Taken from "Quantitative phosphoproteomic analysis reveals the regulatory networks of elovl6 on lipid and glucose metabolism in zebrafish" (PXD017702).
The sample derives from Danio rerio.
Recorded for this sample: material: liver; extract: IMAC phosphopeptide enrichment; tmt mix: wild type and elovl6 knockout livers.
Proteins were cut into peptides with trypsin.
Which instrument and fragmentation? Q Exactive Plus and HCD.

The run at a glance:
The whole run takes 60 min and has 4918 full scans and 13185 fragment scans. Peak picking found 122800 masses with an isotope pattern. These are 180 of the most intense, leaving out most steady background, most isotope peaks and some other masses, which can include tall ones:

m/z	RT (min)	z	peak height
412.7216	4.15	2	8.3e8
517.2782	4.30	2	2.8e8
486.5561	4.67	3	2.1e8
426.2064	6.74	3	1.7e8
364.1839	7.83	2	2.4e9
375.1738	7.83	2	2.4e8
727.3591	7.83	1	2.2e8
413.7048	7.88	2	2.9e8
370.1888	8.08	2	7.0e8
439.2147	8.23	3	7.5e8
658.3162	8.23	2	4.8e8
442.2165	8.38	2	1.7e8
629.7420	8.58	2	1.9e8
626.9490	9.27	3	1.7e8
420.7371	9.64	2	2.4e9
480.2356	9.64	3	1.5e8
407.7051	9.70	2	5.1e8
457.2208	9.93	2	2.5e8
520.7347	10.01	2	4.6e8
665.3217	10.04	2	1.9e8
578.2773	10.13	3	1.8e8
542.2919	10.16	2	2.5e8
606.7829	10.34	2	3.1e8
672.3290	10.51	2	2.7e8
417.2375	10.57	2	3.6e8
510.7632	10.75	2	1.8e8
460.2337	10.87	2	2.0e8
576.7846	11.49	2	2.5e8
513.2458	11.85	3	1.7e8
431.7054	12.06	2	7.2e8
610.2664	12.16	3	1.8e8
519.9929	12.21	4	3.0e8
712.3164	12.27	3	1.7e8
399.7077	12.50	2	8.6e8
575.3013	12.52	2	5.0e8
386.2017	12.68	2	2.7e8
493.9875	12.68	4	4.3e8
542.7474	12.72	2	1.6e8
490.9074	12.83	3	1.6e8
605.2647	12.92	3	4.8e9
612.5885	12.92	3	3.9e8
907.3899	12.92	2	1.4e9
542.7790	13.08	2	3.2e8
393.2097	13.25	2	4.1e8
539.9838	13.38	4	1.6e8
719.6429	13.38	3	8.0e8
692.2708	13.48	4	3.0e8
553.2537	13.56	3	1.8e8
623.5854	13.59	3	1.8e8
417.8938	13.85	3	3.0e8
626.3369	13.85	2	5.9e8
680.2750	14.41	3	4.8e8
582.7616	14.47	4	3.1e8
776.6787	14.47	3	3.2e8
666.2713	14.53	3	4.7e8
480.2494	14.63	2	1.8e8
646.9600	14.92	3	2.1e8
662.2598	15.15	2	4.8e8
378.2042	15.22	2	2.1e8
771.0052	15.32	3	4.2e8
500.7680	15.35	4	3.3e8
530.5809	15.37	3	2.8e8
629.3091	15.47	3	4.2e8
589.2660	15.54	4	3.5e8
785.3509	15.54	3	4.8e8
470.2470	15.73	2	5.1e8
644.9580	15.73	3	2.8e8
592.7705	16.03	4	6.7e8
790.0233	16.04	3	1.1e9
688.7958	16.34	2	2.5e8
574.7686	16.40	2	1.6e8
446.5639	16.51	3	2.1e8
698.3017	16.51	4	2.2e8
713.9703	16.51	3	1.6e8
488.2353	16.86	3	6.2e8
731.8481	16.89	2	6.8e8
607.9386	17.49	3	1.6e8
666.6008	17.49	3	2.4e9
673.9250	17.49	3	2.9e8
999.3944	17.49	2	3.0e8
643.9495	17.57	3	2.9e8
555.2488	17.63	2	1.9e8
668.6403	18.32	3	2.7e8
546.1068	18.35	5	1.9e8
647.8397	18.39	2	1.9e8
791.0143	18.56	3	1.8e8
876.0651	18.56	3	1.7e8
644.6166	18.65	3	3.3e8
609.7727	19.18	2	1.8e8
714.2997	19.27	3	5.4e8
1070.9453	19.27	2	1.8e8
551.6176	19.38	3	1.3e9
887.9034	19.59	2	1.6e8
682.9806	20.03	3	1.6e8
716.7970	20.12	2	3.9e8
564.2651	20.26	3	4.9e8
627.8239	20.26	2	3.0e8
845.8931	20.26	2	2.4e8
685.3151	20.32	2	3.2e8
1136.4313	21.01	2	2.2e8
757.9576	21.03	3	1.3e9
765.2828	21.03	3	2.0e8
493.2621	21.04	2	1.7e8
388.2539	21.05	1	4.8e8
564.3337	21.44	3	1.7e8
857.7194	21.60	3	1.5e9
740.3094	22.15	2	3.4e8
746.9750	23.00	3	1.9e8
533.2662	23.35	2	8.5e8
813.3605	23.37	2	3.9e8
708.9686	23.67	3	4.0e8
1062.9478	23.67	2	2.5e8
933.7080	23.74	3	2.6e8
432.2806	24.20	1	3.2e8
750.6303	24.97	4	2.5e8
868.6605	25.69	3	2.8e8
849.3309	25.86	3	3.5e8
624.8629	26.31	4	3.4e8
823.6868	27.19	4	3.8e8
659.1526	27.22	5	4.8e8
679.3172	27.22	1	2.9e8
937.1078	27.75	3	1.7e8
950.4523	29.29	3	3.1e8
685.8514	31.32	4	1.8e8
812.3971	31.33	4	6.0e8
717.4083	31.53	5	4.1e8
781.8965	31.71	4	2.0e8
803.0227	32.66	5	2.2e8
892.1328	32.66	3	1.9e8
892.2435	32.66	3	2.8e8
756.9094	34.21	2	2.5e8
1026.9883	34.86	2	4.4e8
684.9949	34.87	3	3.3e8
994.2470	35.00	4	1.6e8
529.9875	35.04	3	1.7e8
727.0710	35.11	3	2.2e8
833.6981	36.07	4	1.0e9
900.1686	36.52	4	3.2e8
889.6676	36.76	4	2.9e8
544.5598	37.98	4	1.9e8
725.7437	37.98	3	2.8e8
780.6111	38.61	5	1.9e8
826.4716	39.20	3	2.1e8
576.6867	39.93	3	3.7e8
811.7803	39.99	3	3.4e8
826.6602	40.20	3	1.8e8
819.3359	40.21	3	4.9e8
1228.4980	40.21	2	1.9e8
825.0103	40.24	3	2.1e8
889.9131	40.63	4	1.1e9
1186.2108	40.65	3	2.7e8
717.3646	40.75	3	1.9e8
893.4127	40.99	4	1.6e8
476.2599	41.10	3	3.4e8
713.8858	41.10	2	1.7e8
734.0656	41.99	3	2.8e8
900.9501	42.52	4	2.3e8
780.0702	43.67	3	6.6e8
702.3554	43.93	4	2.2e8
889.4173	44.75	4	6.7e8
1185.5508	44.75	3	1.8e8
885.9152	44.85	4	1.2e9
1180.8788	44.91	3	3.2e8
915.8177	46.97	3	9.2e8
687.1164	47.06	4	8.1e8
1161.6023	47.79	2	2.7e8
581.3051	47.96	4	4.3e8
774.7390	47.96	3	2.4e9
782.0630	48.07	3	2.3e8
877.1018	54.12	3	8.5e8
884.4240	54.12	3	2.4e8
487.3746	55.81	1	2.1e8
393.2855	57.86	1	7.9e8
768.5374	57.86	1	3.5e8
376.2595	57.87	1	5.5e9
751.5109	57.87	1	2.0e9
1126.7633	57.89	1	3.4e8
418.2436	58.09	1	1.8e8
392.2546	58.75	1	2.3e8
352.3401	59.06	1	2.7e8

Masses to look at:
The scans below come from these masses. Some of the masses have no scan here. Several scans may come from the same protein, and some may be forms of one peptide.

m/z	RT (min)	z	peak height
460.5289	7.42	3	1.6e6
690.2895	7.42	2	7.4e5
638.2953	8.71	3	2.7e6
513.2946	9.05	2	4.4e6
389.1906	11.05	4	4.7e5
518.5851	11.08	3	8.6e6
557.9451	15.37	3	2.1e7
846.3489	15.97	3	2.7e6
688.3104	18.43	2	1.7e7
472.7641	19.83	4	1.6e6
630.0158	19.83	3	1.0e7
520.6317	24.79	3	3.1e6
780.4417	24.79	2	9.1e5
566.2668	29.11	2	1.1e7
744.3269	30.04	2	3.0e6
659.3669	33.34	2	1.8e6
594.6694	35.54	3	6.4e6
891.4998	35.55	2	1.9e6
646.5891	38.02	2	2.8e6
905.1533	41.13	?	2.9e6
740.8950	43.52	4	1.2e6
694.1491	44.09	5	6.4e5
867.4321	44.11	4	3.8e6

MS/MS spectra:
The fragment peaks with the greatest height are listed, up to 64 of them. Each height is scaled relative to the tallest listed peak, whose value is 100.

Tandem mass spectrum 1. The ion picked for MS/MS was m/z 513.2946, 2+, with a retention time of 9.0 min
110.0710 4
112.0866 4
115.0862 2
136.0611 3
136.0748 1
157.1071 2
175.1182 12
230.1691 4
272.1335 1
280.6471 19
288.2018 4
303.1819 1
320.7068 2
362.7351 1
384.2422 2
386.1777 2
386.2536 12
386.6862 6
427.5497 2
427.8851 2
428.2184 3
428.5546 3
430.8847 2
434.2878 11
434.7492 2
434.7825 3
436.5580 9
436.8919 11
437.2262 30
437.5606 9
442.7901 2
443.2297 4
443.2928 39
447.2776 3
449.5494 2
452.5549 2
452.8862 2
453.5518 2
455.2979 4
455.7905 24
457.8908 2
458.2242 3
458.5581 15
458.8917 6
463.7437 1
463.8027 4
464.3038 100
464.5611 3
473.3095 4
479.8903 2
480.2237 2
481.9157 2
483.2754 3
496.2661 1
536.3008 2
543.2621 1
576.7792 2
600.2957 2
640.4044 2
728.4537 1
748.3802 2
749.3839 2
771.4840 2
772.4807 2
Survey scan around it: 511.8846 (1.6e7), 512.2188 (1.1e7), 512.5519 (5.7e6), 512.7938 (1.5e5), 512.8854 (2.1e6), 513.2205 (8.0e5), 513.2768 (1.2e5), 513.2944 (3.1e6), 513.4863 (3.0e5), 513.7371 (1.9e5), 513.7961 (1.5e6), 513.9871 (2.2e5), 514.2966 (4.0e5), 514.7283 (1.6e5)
Annotated peaks: none
Suggested sequence: no peptide assigned

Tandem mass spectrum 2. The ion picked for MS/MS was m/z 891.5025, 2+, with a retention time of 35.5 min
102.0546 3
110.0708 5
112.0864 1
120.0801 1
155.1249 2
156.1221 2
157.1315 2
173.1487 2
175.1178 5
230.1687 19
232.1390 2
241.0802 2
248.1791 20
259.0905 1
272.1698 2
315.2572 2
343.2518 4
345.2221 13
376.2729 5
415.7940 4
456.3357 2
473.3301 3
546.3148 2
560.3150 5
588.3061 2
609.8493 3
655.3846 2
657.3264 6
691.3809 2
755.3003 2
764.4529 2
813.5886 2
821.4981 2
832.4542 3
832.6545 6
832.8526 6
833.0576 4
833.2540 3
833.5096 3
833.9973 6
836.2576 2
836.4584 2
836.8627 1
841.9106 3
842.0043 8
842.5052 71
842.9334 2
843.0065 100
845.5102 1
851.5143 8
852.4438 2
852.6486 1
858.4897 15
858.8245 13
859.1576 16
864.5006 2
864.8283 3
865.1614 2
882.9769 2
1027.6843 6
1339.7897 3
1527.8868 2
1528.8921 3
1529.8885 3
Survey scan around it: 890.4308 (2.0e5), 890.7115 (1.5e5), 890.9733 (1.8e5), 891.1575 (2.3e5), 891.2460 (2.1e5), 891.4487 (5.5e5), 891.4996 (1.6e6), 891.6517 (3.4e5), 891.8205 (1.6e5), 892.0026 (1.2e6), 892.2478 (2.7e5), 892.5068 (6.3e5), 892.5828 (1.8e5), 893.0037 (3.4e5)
Annotated peaks: [(175.1178, "y1"), (232.1390, "y2"), (345.2221, "y3"), (588.3061, "y5"), (755.3003, "y6"), (343.2518, "b1"), (456.3357, "b2"), (813.5886, "b3"), (1027.6843, "b5"), (657.3264, "y6-H3PO4"), (1339.7897, "b8-H3PO4"), (315.2572, "a1"), (842.5052, "parent-H3PO4^2"), (882.9769, "parent-NH3^2"), (112.0864, "imm. R-NH3"), (230.1687, "cleaved tag"), (843.0065, "parent-H3PO4^2 M+1")]
Suggested sequence: (+229.16)-LIK(+229.16)VDS(+79.97)QDLGR (0.99)
From: Src homology 2 domain containing transforming protein D, b isoform X1 (shdb, A0AC58IEV2)

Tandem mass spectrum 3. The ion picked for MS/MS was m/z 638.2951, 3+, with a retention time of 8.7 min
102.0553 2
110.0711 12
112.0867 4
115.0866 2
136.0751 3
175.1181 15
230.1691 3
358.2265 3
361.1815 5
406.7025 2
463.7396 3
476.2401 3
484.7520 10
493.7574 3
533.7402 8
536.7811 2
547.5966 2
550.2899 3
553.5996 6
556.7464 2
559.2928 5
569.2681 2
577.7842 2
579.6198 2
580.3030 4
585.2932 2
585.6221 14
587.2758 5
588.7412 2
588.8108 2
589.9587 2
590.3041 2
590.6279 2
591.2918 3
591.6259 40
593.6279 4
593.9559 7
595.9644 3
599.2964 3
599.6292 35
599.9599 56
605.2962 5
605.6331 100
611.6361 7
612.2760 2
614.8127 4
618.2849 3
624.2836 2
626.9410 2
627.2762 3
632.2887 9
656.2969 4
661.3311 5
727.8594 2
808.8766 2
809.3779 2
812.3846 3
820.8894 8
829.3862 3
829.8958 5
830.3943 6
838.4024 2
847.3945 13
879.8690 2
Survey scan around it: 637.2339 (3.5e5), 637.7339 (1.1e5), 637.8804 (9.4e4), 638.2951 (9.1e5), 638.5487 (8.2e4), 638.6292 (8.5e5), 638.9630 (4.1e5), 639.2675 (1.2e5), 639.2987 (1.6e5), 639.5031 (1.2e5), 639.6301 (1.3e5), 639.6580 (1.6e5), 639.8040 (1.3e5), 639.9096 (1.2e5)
Annotated peaks: [(175.1181, "y1"), (361.1815, "y3"), (587.2758, "y5"), (533.7402, "y8^2"), (358.2265, "b1"), (661.3311, "b4"), (847.3945, "b6"), (580.3030, "b8^2"), (569.2681, "y5-H2O"), (656.2969, "y6-H3PO4"), (406.7025, "y7-H3PO4^2"), (484.7520, "y8-H3PO4^2"), (577.7842, "y10-H3PO4^2"), (829.3862, "b6-H2O"), (614.8127, "b9-H3PO4^2"), (727.8594, "b11-H3PO4^2"), (820.8894, "b13-H3PO4^2"), (605.6331, "parent-H3PO4^3"), (632.2887, "parent-H2O^3"), (102.0553, "imm. E"), (112.0867, "imm. R-NH3"), (230.1691, "cleaved tag")]
Suggested sequence: (+229.16)-QSSEADRRS(+79.97)PEGER (0.99)
From: Katanin p80 WD40 repeat-containing subunit B1 (katnb1, Q7ZUV2)

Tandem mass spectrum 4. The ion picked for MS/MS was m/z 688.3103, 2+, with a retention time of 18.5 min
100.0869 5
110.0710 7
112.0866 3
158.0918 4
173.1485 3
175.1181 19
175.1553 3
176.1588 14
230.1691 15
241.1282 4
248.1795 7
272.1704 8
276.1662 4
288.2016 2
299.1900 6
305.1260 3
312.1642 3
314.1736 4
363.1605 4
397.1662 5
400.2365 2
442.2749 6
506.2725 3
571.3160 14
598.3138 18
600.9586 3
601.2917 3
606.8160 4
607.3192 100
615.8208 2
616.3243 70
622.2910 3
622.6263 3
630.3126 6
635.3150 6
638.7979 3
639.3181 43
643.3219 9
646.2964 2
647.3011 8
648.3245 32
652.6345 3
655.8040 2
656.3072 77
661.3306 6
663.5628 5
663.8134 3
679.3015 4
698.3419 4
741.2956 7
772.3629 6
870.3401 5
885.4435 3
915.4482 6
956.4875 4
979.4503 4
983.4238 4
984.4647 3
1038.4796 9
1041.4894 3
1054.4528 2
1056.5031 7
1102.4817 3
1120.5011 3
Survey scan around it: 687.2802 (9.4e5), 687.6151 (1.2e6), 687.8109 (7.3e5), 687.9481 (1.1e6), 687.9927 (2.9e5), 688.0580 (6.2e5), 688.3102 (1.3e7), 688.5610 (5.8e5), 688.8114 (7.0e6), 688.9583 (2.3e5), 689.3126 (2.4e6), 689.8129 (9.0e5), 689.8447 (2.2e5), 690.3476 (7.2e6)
Annotated peaks: [(175.1181, "y1"), (506.2725, "y4"), (635.3150, "y5"), (979.4503, "y8"), (397.1662, "b1"), (741.2956, "b4"), (870.3401, "b5"), (983.4238, "b6"), (1054.4528, "b7"), (158.0918, "y1-NH3"), (305.1260, "y2-NH3"), (442.2749, "y4-CH4SO"), (571.3160, "y5-CH4SO"), (915.4482, "y8-CH4SO"), (400.2365, "b2-H3PO4"), (643.3219, "b4-H3PO4"), (772.3629, "b5-H3PO4"), (885.4435, "b6-H3PO4"), (956.4875, "b7-H3PO4"), (639.3181, "parent-H3PO4^2"), (656.3072, "parent-CH4SO^2"), (679.3015, "parent-H2O^2"), (112.0866, "imm. R-NH3"), (230.1691, "cleaved tag")]
Suggested sequence: (+229.16)-S(+79.97)TQDELAM(+15.99)R (0.99)
From: Exosome complex component RRP4 (exosc2, F8W3K6)

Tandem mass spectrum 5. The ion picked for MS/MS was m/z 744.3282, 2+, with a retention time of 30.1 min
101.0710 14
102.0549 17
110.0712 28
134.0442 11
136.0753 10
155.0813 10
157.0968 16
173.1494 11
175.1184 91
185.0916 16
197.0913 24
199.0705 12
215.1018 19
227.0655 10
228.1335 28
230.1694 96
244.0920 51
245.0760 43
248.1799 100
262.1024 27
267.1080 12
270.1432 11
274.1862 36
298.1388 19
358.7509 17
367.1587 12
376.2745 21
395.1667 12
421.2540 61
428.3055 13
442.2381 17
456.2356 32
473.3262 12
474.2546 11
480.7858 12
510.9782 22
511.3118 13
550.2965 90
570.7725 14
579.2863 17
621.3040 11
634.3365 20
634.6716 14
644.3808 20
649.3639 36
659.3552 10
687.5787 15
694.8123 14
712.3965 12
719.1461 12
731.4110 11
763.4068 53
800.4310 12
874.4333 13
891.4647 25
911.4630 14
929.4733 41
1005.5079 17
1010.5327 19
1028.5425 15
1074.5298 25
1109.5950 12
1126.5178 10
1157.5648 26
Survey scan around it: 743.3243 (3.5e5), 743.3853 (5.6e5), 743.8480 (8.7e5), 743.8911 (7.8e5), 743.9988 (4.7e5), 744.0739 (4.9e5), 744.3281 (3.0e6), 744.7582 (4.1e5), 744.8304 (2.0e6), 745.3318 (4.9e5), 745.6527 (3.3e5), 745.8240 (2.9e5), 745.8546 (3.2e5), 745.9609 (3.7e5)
Annotated peaks: [(175.1184, "y1"), (274.1862, "y2"), (421.2540, "y3"), (550.2965, "y4"), (649.3639, "y5"), (763.4068, "y6"), (891.4647, "y7"), (1005.5079, "y8"), (215.1018, "b2"), (874.4333, "y7-NH3"), (1074.5298, "y9-H3PO4"), (197.0913, "b2-H2O"), (298.1388, "b3-H2O"), (101.0710, "imm. Q"), (102.0549, "imm. E")]
Suggested sequence: (+42.01)-ATTS(+79.97)NQNVEFVR (0.90) / (+42.01)-ATT(+79.97)SNQNVEFVR (0.05)
These differ only in where the modification sits.
From: Uricase (uox, Q6DG85)

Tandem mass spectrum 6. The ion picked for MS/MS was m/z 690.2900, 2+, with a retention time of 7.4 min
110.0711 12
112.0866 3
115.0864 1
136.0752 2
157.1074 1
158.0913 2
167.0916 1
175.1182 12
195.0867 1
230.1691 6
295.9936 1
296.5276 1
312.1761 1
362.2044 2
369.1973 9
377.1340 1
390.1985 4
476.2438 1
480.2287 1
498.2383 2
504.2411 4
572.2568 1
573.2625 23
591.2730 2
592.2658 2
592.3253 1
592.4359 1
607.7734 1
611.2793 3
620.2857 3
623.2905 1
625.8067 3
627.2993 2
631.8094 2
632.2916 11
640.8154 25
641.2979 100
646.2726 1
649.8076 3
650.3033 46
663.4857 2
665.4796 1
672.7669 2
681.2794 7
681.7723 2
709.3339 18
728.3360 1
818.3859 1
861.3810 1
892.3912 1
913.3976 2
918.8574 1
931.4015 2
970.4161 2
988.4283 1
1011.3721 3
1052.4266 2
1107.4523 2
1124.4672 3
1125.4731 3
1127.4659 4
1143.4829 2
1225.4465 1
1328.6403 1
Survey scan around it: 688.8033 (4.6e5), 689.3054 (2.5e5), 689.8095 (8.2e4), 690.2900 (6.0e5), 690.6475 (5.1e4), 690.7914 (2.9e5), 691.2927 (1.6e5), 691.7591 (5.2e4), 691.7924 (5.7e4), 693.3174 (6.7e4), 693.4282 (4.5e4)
Annotated peaks: [(175.1182, "y1"), (312.1761, "y2"), (369.1973, "y3"), (498.2383, "y4"), (709.3339, "y6"), (390.1985, "b1"), (504.2411, "b2"), (1011.3721, "b6"), (157.1074, "y1-H2O"), (158.0913, "y1-NH3"), (480.2287, "y4-H2O"), (892.3912, "y8-H3PO4"), (573.2625, "b3-H3PO4"), (913.3976, "b6-H3PO4"), (970.4161, "b7-H3PO4"), (362.2044, "a1"), (476.2438, "a2"), (641.2979, "parent-H3PO4^2"), (681.2794, "parent-H2O^2"), (681.7723, "parent-NH3^2"), (167.0916, "int. GH-CO"), (195.0867, "int. GH"), (110.0711, "imm. H"), (112.0866, "imm. R-NH3"), (230.1691, "cleaved tag")]
Suggested sequence: (+229.16)-C(+57.02)NS(+79.97)PNEGHR (0.99)
From: Death-inducer obliterator 1 (si:ch73-181d5.4, E7FB55)

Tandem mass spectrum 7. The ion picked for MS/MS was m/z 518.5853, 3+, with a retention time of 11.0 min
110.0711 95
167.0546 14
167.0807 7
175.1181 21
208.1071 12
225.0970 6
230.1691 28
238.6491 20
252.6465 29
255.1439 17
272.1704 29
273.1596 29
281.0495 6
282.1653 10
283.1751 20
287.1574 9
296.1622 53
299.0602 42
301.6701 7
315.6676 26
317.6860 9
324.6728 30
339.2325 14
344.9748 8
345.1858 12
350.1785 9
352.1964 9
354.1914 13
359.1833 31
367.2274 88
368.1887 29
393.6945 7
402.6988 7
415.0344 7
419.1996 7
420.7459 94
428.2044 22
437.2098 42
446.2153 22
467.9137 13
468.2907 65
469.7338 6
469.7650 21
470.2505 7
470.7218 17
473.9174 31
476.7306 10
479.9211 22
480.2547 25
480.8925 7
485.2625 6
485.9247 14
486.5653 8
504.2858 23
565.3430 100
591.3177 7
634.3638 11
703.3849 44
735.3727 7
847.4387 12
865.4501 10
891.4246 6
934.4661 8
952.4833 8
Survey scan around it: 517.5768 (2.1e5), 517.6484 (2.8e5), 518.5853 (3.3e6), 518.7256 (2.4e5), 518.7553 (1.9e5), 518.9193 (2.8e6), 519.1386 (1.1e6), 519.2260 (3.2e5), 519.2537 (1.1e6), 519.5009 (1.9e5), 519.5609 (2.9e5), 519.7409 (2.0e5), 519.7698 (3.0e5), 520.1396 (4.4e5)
Annotated peaks: [(175.1181, "y1"), (272.1704, "y2"), (468.2907, "y4"), (565.3430, "y5"), (283.1751, "y5^2"), (367.2274, "b1"), (504.2858, "b2"), (252.6465, "b2^2"), (591.3177, "b3"), (296.1622, "b3^2"), (324.6728, "b4^2"), (735.3727, "b5"), (368.1887, "b5^2"), (255.1439, "y2-NH3"), (634.3638, "y6-H3PO4"), (317.6860, "y6-H3PO4^2"), (865.4501, "y9-H3PO4"), (952.4833, "y10-H3PO4"), (287.1574, "b3-H2O^2"), (315.6676, "b4-H2O^2"), (359.1833, "b5-H2O^2"), (402.6988, "b6-H2O^2"), (891.4246, "b7-H3PO4"), (446.2153, "b7-H3PO4^2"), (339.2325, "a1"), (485.9247, "parent-H3PO4^3"), (225.0970, "int. HS"), (110.0711, "imm. H"), (230.1691, "cleaved tag")]
Suggested sequence: (+229.16)-HHSGSSS(+79.97)PPVPR (0.90) / (+229.16)-HHSGSS(+79.97)SPPVPR (0.05)
These differ only in where the modification sits.
From: Pleckstrin homology domain-containing family A member 7 isoform X1 (plekha7b, A0AB32TVT3)

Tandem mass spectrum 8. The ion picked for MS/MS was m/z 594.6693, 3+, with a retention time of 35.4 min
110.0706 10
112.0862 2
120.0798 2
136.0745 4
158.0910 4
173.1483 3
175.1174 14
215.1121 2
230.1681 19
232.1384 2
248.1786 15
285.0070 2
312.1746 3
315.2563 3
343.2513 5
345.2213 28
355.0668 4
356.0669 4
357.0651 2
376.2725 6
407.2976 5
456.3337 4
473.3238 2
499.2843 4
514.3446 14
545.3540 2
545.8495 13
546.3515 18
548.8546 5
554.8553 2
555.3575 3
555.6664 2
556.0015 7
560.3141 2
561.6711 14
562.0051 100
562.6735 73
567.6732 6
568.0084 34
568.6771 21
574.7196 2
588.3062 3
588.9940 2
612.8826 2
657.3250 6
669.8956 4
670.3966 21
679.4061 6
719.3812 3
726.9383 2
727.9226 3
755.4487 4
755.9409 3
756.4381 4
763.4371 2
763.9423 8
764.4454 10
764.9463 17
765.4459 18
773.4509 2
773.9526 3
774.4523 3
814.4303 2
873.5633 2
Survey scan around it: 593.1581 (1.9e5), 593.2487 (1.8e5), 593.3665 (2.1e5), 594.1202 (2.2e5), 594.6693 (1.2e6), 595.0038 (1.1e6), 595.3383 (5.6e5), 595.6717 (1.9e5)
Same neutral mass as scan 2, in a different charge state and at about the same time. Recurring here: that scan's b1, b2, y1, y2, y3 and y5.
Annotated peaks: [(175.1174, "y1"), (232.1384, "y2"), (345.2213, "y3"), (588.3062, "y5"), (343.2513, "b1"), (456.3337, "b2"), (407.2976, "b3^2"), (514.3446, "b5^2"), (719.3812, "b8^2"), (158.0910, "y1-NH3"), (215.1121, "y2-NH3"), (657.3250, "y6-H3PO4"), (548.8546, "b6-H3PO4^2"), (612.8826, "b7-H3PO4^2"), (670.3966, "b8-H3PO4^2"), (726.9383, "b9-H3PO4^2"), (755.4487, "b10-H3PO4^2"), (315.2563, "a1"), (562.0051, "parent-H3PO4^3"), (588.9940, "parent-NH3^3"), (112.0862, "imm. R-NH3"), (230.1681, "cleaved tag")]
Suggested sequence: (+229.16)-LIK(+229.16)VDS(+79.97)QDLGR (0.99)
From: Src homology 2 domain containing transforming protein D, b isoform X1 (shdb, A0AC58IEV2)

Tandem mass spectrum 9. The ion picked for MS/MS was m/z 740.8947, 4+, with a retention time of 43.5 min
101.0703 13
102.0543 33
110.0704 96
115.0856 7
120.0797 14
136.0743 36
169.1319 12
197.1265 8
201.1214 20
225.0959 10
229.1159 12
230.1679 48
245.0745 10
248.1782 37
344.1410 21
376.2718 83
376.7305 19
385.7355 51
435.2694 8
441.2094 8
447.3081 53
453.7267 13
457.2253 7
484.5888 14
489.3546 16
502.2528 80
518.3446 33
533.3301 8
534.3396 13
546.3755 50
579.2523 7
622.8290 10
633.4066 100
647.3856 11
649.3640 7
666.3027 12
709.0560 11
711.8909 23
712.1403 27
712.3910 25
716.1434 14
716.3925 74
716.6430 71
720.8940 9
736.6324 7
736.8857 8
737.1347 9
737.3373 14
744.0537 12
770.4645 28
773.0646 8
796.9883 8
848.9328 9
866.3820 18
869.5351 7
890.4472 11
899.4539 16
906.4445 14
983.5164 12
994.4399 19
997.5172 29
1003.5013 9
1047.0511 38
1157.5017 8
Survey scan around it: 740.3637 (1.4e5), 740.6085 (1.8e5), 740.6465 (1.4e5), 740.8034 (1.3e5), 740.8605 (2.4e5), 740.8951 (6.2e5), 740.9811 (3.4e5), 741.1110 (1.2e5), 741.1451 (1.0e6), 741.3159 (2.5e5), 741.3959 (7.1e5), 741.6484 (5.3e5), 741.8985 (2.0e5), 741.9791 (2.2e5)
Annotated peaks: [(376.2718, "y1"), (489.3546, "y2"), (546.3755, "y3"), (633.4066, "y4"), (770.4645, "y5"), (385.7355, "y5^2"), (869.5351, "y6"), (435.2694, "y6^2"), (533.3301, "y8^2"), (666.3027, "b3"), (737.3373, "b4"), (866.3820, "b5"), (994.4399, "b6"), (1157.5017, "b7"), (376.7305, "y5-H2O^2"), (796.9883, "y11-H3PO4^2"), (848.9328, "b10-H3PO4^2"), (899.4539, "b11-H3PO4^2"), (997.5172, "b13-H3PO4^2"), (1047.0511, "b14-H3PO4^2"), (716.3925, "parent-H3PO4^4"), (736.6324, "parent-NH3^4"), (169.1319, "int. PV-CO"), (197.1265, "int. PV"), (225.0959, "int. HS"), (101.0703, "imm. Q"), (102.0543, "imm. E"), (110.0704, "imm. H"), (120.0797, "imm. F"), (136.0743, "imm. Y"), (230.1679, "cleaved tag"), (716.6430, "parent-H3PO4^4 M+1"), (736.8857, "parent-NH3^4 M+1"), (737.1347, "parent-NH3^4 M+2")]
Suggested sequence: (+229.16)-FC(+57.02)EAEQYLS(+79.97)K(+229.16)TPVVHSGLK(+229.16) (0.70) / (+229.16)-FC(+57.02)EAEQYLSK(+229.16)T(+79.97)PVVHSGLK(+229.16) (0.25)
These differ only in where the modification sits.
From: Uricase (uox, Q6DG85)

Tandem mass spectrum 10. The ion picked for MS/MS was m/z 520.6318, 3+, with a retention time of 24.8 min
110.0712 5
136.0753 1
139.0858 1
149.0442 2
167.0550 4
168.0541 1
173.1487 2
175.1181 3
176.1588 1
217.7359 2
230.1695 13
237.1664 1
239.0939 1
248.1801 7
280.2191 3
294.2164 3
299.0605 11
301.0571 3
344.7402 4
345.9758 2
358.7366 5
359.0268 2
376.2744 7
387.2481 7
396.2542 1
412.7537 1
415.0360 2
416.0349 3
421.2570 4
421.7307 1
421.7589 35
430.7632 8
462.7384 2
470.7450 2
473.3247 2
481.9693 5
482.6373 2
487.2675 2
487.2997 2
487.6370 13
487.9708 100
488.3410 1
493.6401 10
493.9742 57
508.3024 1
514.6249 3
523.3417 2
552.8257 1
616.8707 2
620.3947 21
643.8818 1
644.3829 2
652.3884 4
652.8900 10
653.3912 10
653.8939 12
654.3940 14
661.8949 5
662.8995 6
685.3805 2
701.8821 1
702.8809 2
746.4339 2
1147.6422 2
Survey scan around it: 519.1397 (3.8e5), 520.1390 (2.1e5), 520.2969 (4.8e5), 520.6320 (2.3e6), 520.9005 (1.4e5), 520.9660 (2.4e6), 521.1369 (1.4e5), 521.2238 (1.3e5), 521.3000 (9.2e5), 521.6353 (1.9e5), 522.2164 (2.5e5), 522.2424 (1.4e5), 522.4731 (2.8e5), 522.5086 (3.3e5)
Annotated peaks: [(376.2744, "y1"), (523.3417, "y2"), (620.3947, "y3"), (294.2164, "b1^2"), (358.7366, "b2^2"), (387.2481, "b3^2"), (470.7450, "b4^2"), (746.4339, "y5-H3PO4"), (421.7589, "b4-H3PO4^2"), (487.9708, "parent-H3PO4^3"), (514.6249, "parent-H2O^3"), (230.1695, "cleaved tag")]
Suggested sequence: (+229.16)-K(+229.16)EGS(+79.97)PFK(+229.16) (0.99)
From: 28S rRNA (Cytosine(4447)-C(5))-methyltransferase (nop2, A0A8M1P6F7)

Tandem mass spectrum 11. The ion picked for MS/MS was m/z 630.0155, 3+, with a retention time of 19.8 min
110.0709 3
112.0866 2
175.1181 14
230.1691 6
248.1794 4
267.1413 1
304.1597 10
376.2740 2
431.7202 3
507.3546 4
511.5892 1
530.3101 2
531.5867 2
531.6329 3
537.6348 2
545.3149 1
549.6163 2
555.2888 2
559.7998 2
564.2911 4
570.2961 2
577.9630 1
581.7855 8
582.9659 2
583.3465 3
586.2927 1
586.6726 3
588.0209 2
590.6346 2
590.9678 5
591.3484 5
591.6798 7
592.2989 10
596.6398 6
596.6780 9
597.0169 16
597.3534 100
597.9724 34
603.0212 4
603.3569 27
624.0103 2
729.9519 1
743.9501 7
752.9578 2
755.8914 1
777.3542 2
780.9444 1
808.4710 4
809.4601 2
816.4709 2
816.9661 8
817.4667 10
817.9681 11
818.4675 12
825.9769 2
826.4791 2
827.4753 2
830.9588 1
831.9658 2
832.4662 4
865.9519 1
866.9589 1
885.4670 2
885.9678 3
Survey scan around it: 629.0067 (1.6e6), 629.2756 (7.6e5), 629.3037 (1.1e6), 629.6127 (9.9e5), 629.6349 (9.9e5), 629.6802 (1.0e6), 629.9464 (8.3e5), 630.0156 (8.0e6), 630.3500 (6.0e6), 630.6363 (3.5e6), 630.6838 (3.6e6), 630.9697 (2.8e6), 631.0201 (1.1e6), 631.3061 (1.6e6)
Annotated peaks: [(175.1181, "y1"), (304.1597, "y2"), (777.3542, "y6"), (507.3546, "b3-H3PO4^2"), (743.9501, "b7-H3PO4^2"), (808.4710, "b8-H3PO4^2"), (597.3534, "parent-H3PO4^3"), (624.0103, "parent-H2O^3"), (112.0866, "imm. R-NH3"), (230.1691, "cleaved tag")]
Suggested sequence: (+229.16)-K(+229.16)K(+229.16)S(+79.97)VNMEER (0.90)
From: Regulator of nonsense transcripts 2 isoform X1 (upf2, A0AC58J8W6)

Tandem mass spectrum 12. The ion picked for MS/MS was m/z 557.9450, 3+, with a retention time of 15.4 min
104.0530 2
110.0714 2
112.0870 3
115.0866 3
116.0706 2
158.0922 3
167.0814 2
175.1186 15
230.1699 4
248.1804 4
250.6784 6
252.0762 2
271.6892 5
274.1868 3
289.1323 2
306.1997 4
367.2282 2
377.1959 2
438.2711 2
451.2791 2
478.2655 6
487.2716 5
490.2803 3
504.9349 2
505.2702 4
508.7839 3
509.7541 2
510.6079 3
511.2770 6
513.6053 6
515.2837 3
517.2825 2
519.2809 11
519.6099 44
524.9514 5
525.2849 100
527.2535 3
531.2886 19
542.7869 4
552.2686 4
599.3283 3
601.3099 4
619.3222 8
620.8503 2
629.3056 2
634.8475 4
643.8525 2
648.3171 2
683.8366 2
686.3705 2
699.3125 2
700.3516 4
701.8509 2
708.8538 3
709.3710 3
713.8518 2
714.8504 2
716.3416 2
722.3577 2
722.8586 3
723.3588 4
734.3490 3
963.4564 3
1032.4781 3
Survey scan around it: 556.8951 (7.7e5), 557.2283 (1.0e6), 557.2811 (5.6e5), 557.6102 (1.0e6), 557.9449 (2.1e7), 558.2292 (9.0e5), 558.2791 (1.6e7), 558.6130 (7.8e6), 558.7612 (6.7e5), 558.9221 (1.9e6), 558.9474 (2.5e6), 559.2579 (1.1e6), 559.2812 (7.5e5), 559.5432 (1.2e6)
Annotated peaks: [(175.1186, "y1"), (377.1959, "y3"), (490.2803, "y4"), (619.3222, "y5"), (734.3490, "y6"), (963.4564, "y8"), (271.6892, "b2^2"), (709.3710, "b3"), (527.2535, "b6^2"), (648.3171, "b8^2"), (683.8366, "b9^2"), (158.0922, "y1-NH3"), (289.1323, "y2-NH3"), (601.3099, "y5-H2O"), (716.3416, "y6-H2O"), (1032.4781, "y9-H3PO4"), (306.1997, "b3-H3PO4^2"), (478.2655, "b6-H3PO4^2"), (542.7869, "b7-H3PO4^2"), (599.3283, "b8-H3PO4^2"), (634.8475, "b9-H3PO4^2"), (525.2849, "parent-H3PO4^3"), (552.2686, "parent-NH3^3"), (104.0530, "imm. M"), (112.0870, "imm. R-NH3"), (230.1699, "cleaved tag")]
Suggested sequence: (+229.16)-RRS(+79.97)TQDELAMR (0.99)
From: Exosome complex component RRP4 (exosc2, F8W3K6)

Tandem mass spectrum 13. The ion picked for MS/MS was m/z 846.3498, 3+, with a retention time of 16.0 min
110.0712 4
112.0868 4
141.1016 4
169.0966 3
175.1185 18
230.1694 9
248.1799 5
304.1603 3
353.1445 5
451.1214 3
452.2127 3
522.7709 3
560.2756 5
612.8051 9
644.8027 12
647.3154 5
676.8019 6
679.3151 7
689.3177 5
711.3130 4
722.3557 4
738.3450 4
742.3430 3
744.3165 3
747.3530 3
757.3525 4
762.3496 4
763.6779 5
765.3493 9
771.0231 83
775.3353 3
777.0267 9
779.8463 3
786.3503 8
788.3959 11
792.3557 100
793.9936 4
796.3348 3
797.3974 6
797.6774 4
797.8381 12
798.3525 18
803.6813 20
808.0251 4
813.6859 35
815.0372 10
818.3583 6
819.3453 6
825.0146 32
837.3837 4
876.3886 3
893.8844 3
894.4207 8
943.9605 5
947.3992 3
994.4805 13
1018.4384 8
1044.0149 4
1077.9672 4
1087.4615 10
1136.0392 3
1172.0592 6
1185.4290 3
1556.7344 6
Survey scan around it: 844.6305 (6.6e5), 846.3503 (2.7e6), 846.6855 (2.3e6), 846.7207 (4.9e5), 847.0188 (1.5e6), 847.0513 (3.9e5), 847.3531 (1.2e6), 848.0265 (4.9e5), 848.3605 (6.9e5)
Annotated peaks: [(175.1185, "y1"), (304.1603, "y2"), (560.2756, "y4"), (689.3177, "y5"), (818.3583, "y6"), (947.3992, "y7"), (1018.4384, "y8"), (1185.4290, "y9"), (676.8019, "b9^2"), (1087.4615, "y9-H3PO4"), (744.3165, "y12-H3PO4^2"), (893.8844, "y15-H3PO4^2"), (711.3130, "b10-H3PO4^2"), (813.6859, "parent-H3PO4^3"), (825.0146, "parent-CH4SO^3"), (112.0868, "imm. R-NH3"), (230.1694, "cleaved tag")]
Suggested sequence: (+229.16)-M(+15.99)EM(+15.99)AVEREDS(+79.97)AEEEQQER (0.99)
From: [histone H3]-dimethyl-L-lysine(36) demethylase (kdm2ab, A0A8M1PZC6)

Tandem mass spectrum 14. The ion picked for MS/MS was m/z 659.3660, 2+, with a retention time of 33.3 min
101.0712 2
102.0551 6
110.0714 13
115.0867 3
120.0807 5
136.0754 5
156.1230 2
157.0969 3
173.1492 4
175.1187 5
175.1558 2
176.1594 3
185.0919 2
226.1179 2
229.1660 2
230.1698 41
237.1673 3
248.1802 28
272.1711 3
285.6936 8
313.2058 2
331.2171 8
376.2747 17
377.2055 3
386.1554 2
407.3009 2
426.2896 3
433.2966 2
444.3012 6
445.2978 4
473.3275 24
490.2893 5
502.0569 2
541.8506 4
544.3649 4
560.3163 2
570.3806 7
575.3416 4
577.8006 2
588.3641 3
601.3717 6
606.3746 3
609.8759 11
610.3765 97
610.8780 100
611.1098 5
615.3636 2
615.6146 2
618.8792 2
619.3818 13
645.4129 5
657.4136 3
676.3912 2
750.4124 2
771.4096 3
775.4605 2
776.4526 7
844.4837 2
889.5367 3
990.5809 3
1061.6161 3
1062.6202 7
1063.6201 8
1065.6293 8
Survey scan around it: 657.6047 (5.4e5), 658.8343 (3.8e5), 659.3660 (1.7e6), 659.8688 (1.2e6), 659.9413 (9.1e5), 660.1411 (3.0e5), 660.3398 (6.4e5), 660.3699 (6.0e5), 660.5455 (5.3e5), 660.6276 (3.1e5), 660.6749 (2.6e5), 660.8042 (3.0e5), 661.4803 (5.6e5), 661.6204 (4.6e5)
Annotated peaks: [(376.2747, "y1"), (331.2171, "b1"), (444.3012, "b2"), (575.3416, "b3"), (676.3912, "b4"), (775.4605, "b5"), (445.2978, "y2-H3PO4"), (544.3649, "y3-H3PO4"), (645.4129, "y4-H3PO4"), (776.4526, "y5-H3PO4"), (889.5367, "y6-H3PO4"), (426.2896, "b2-H2O"), (844.4837, "b6-H3PO4"), (610.3765, "parent-H3PO4^2"), (230.1698, "cleaved tag"), (610.8780, "parent-H3PO4^2 M+1")]
Suggested sequence: (+229.16)-TIMTVS(+79.97)K(+229.16) (0.90)
From: Alcohol dehydrogenase 8a (adh8a, Q6P0S5)

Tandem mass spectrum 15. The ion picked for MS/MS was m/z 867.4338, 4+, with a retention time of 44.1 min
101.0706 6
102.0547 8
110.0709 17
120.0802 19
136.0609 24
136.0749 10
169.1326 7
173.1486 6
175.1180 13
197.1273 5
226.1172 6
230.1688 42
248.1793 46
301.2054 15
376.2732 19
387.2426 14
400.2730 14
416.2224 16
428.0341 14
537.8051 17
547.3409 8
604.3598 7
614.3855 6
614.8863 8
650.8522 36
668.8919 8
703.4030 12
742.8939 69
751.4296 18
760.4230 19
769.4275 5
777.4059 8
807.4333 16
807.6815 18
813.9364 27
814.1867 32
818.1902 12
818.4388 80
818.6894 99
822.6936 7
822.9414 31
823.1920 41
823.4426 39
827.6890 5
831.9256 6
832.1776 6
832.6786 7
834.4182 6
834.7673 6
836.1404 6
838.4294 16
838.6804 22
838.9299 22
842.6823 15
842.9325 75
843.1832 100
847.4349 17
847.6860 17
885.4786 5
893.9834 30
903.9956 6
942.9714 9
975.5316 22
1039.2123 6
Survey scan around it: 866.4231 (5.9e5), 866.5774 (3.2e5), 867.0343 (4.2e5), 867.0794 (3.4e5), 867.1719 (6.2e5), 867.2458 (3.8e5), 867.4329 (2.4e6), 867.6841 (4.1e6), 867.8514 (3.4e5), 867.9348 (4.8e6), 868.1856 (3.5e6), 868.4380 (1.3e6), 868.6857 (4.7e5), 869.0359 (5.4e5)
Annotated peaks: [(175.1180, "y1"), (416.2224, "y4"), (387.2426, "y5^2"), (537.8051, "y8^2"), (650.8522, "y10^2"), (742.8939, "y12^2"), (301.2054, "b1"), (400.2730, "b2"), (547.3409, "b3"), (604.3598, "b4"), (751.4296, "b5"), (668.8919, "b8^2"), (777.4059, "y13-H3PO4^2"), (703.4030, "b9-H3PO4^2"), (760.4230, "b10-H3PO4^2"), (942.9714, "b13-H3PO4^2"), (842.9325, "parent-H3PO4^4"), (885.4786, "int. PEATEK(+229.16)"), (102.0547, "imm. E"), (120.0802, "imm. F"), (230.1688, "cleaved tag"), (843.1832, "parent-H3PO4^4 M+1")]
Suggested sequence: (+229.16)-AVFGFPMK(+229.16)S(+79.97)NPTS(+79.97)PSPEATEK(+229.16)PGSR (0.90)
From: BTB/POZ domain-containing protein KCTD2 (kctd2, Q0P490)

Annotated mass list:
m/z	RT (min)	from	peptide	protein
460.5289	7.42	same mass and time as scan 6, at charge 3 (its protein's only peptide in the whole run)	(+229.16)-C(+57.02)NS(+79.97)PNEGHR	si:ch73-181d5.4 (rests on one peptide)
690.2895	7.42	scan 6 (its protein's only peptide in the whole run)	(+229.16)-C(+57.02)NS(+79.97)PNEGHR	si:ch73-181d5.4 (rests on one peptide)
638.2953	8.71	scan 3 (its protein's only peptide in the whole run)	(+229.16)-QSSEADRRS(+79.97)PEGER	katnb1 (rests on one peptide)
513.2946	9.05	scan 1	no label	-
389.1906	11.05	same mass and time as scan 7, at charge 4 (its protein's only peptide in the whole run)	(+229.16)-HHSGSSS(+79.97)PPVPR (site uncertain)	plekha7b (rests on one peptide)
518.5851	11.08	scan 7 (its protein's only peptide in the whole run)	(+229.16)-HHSGSSS(+79.97)PPVPR (site uncertain)	plekha7b (rests on one peptide)
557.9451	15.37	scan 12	(+229.16)-RRS(+79.97)TQDELAMR	exosc2
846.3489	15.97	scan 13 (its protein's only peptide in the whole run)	(+229.16)-M(+15.99)EM(+15.99)AVEREDS(+79.97)AEEEQQER	kdm2ab (rests on one peptide)
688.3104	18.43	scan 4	(+229.16)-S(+79.97)TQDELAM(+15.99)R	exosc2
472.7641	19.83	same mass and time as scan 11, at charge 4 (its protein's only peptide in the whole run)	(+229.16)-K(+229.16)K(+229.16)S(+79.97)VNMEER	upf2 (rests on one peptide)
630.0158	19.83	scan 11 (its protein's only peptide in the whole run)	(+229.16)-K(+229.16)K(+229.16)S(+79.97)VNMEER	upf2 (rests on one peptide)
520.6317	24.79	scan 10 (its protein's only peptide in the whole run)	(+229.16)-K(+229.16)EGS(+79.97)PFK(+229.16)	nop2 (rests on one peptide)
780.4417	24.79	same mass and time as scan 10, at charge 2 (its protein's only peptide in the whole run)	(+229.16)-K(+229.16)EGS(+79.97)PFK(+229.16)	nop2 (rests on one peptide)
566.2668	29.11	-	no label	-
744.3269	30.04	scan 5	(+42.01)-ATTS(+79.97)NQNVEFVR (site uncertain)	uox
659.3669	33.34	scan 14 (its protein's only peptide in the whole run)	(+229.16)-TIMTVS(+79.97)K(+229.16)	adh8a (rests on one peptide)
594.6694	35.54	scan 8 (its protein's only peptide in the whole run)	(+229.16)-LIK(+229.16)VDS(+79.97)QDLGR	shdb (rests on one peptide)
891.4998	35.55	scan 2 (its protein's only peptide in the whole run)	(+229.16)-LIK(+229.16)VDS(+79.97)QDLGR	shdb (rests on one peptide)
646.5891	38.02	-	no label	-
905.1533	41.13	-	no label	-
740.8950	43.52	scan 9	(+229.16)-FC(+57.02)EAEQYLS(+79.97)K(+229.16)TPVVHSGLK(+229.16) (site uncertain)	uox
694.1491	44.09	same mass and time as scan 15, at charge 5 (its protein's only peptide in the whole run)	(+229.16)-AVFGFPMK(+229.16)S(+79.97)NPTS(+79.97)PSPEATEK(+229.16)PGSR	kctd2 (rests on one peptide)
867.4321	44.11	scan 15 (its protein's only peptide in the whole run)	(+229.16)-AVFGFPMK(+229.16)S(+79.97)NPTS(+79.97)PSPEATEK(+229.16)PGSR	kctd2 (rests on one peptide)

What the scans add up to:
- Scans 4 and 12: 2 peptides of Exosome complex component RRP4 (exosc2, F8W3K6). These scans cover residues 124-134 of its 295 residues.
- Scans 5 and 9: 2 peptides of Uricase (uox, Q6DG85). These scans cover residues 2-13 and 135-153 of its 298 residues.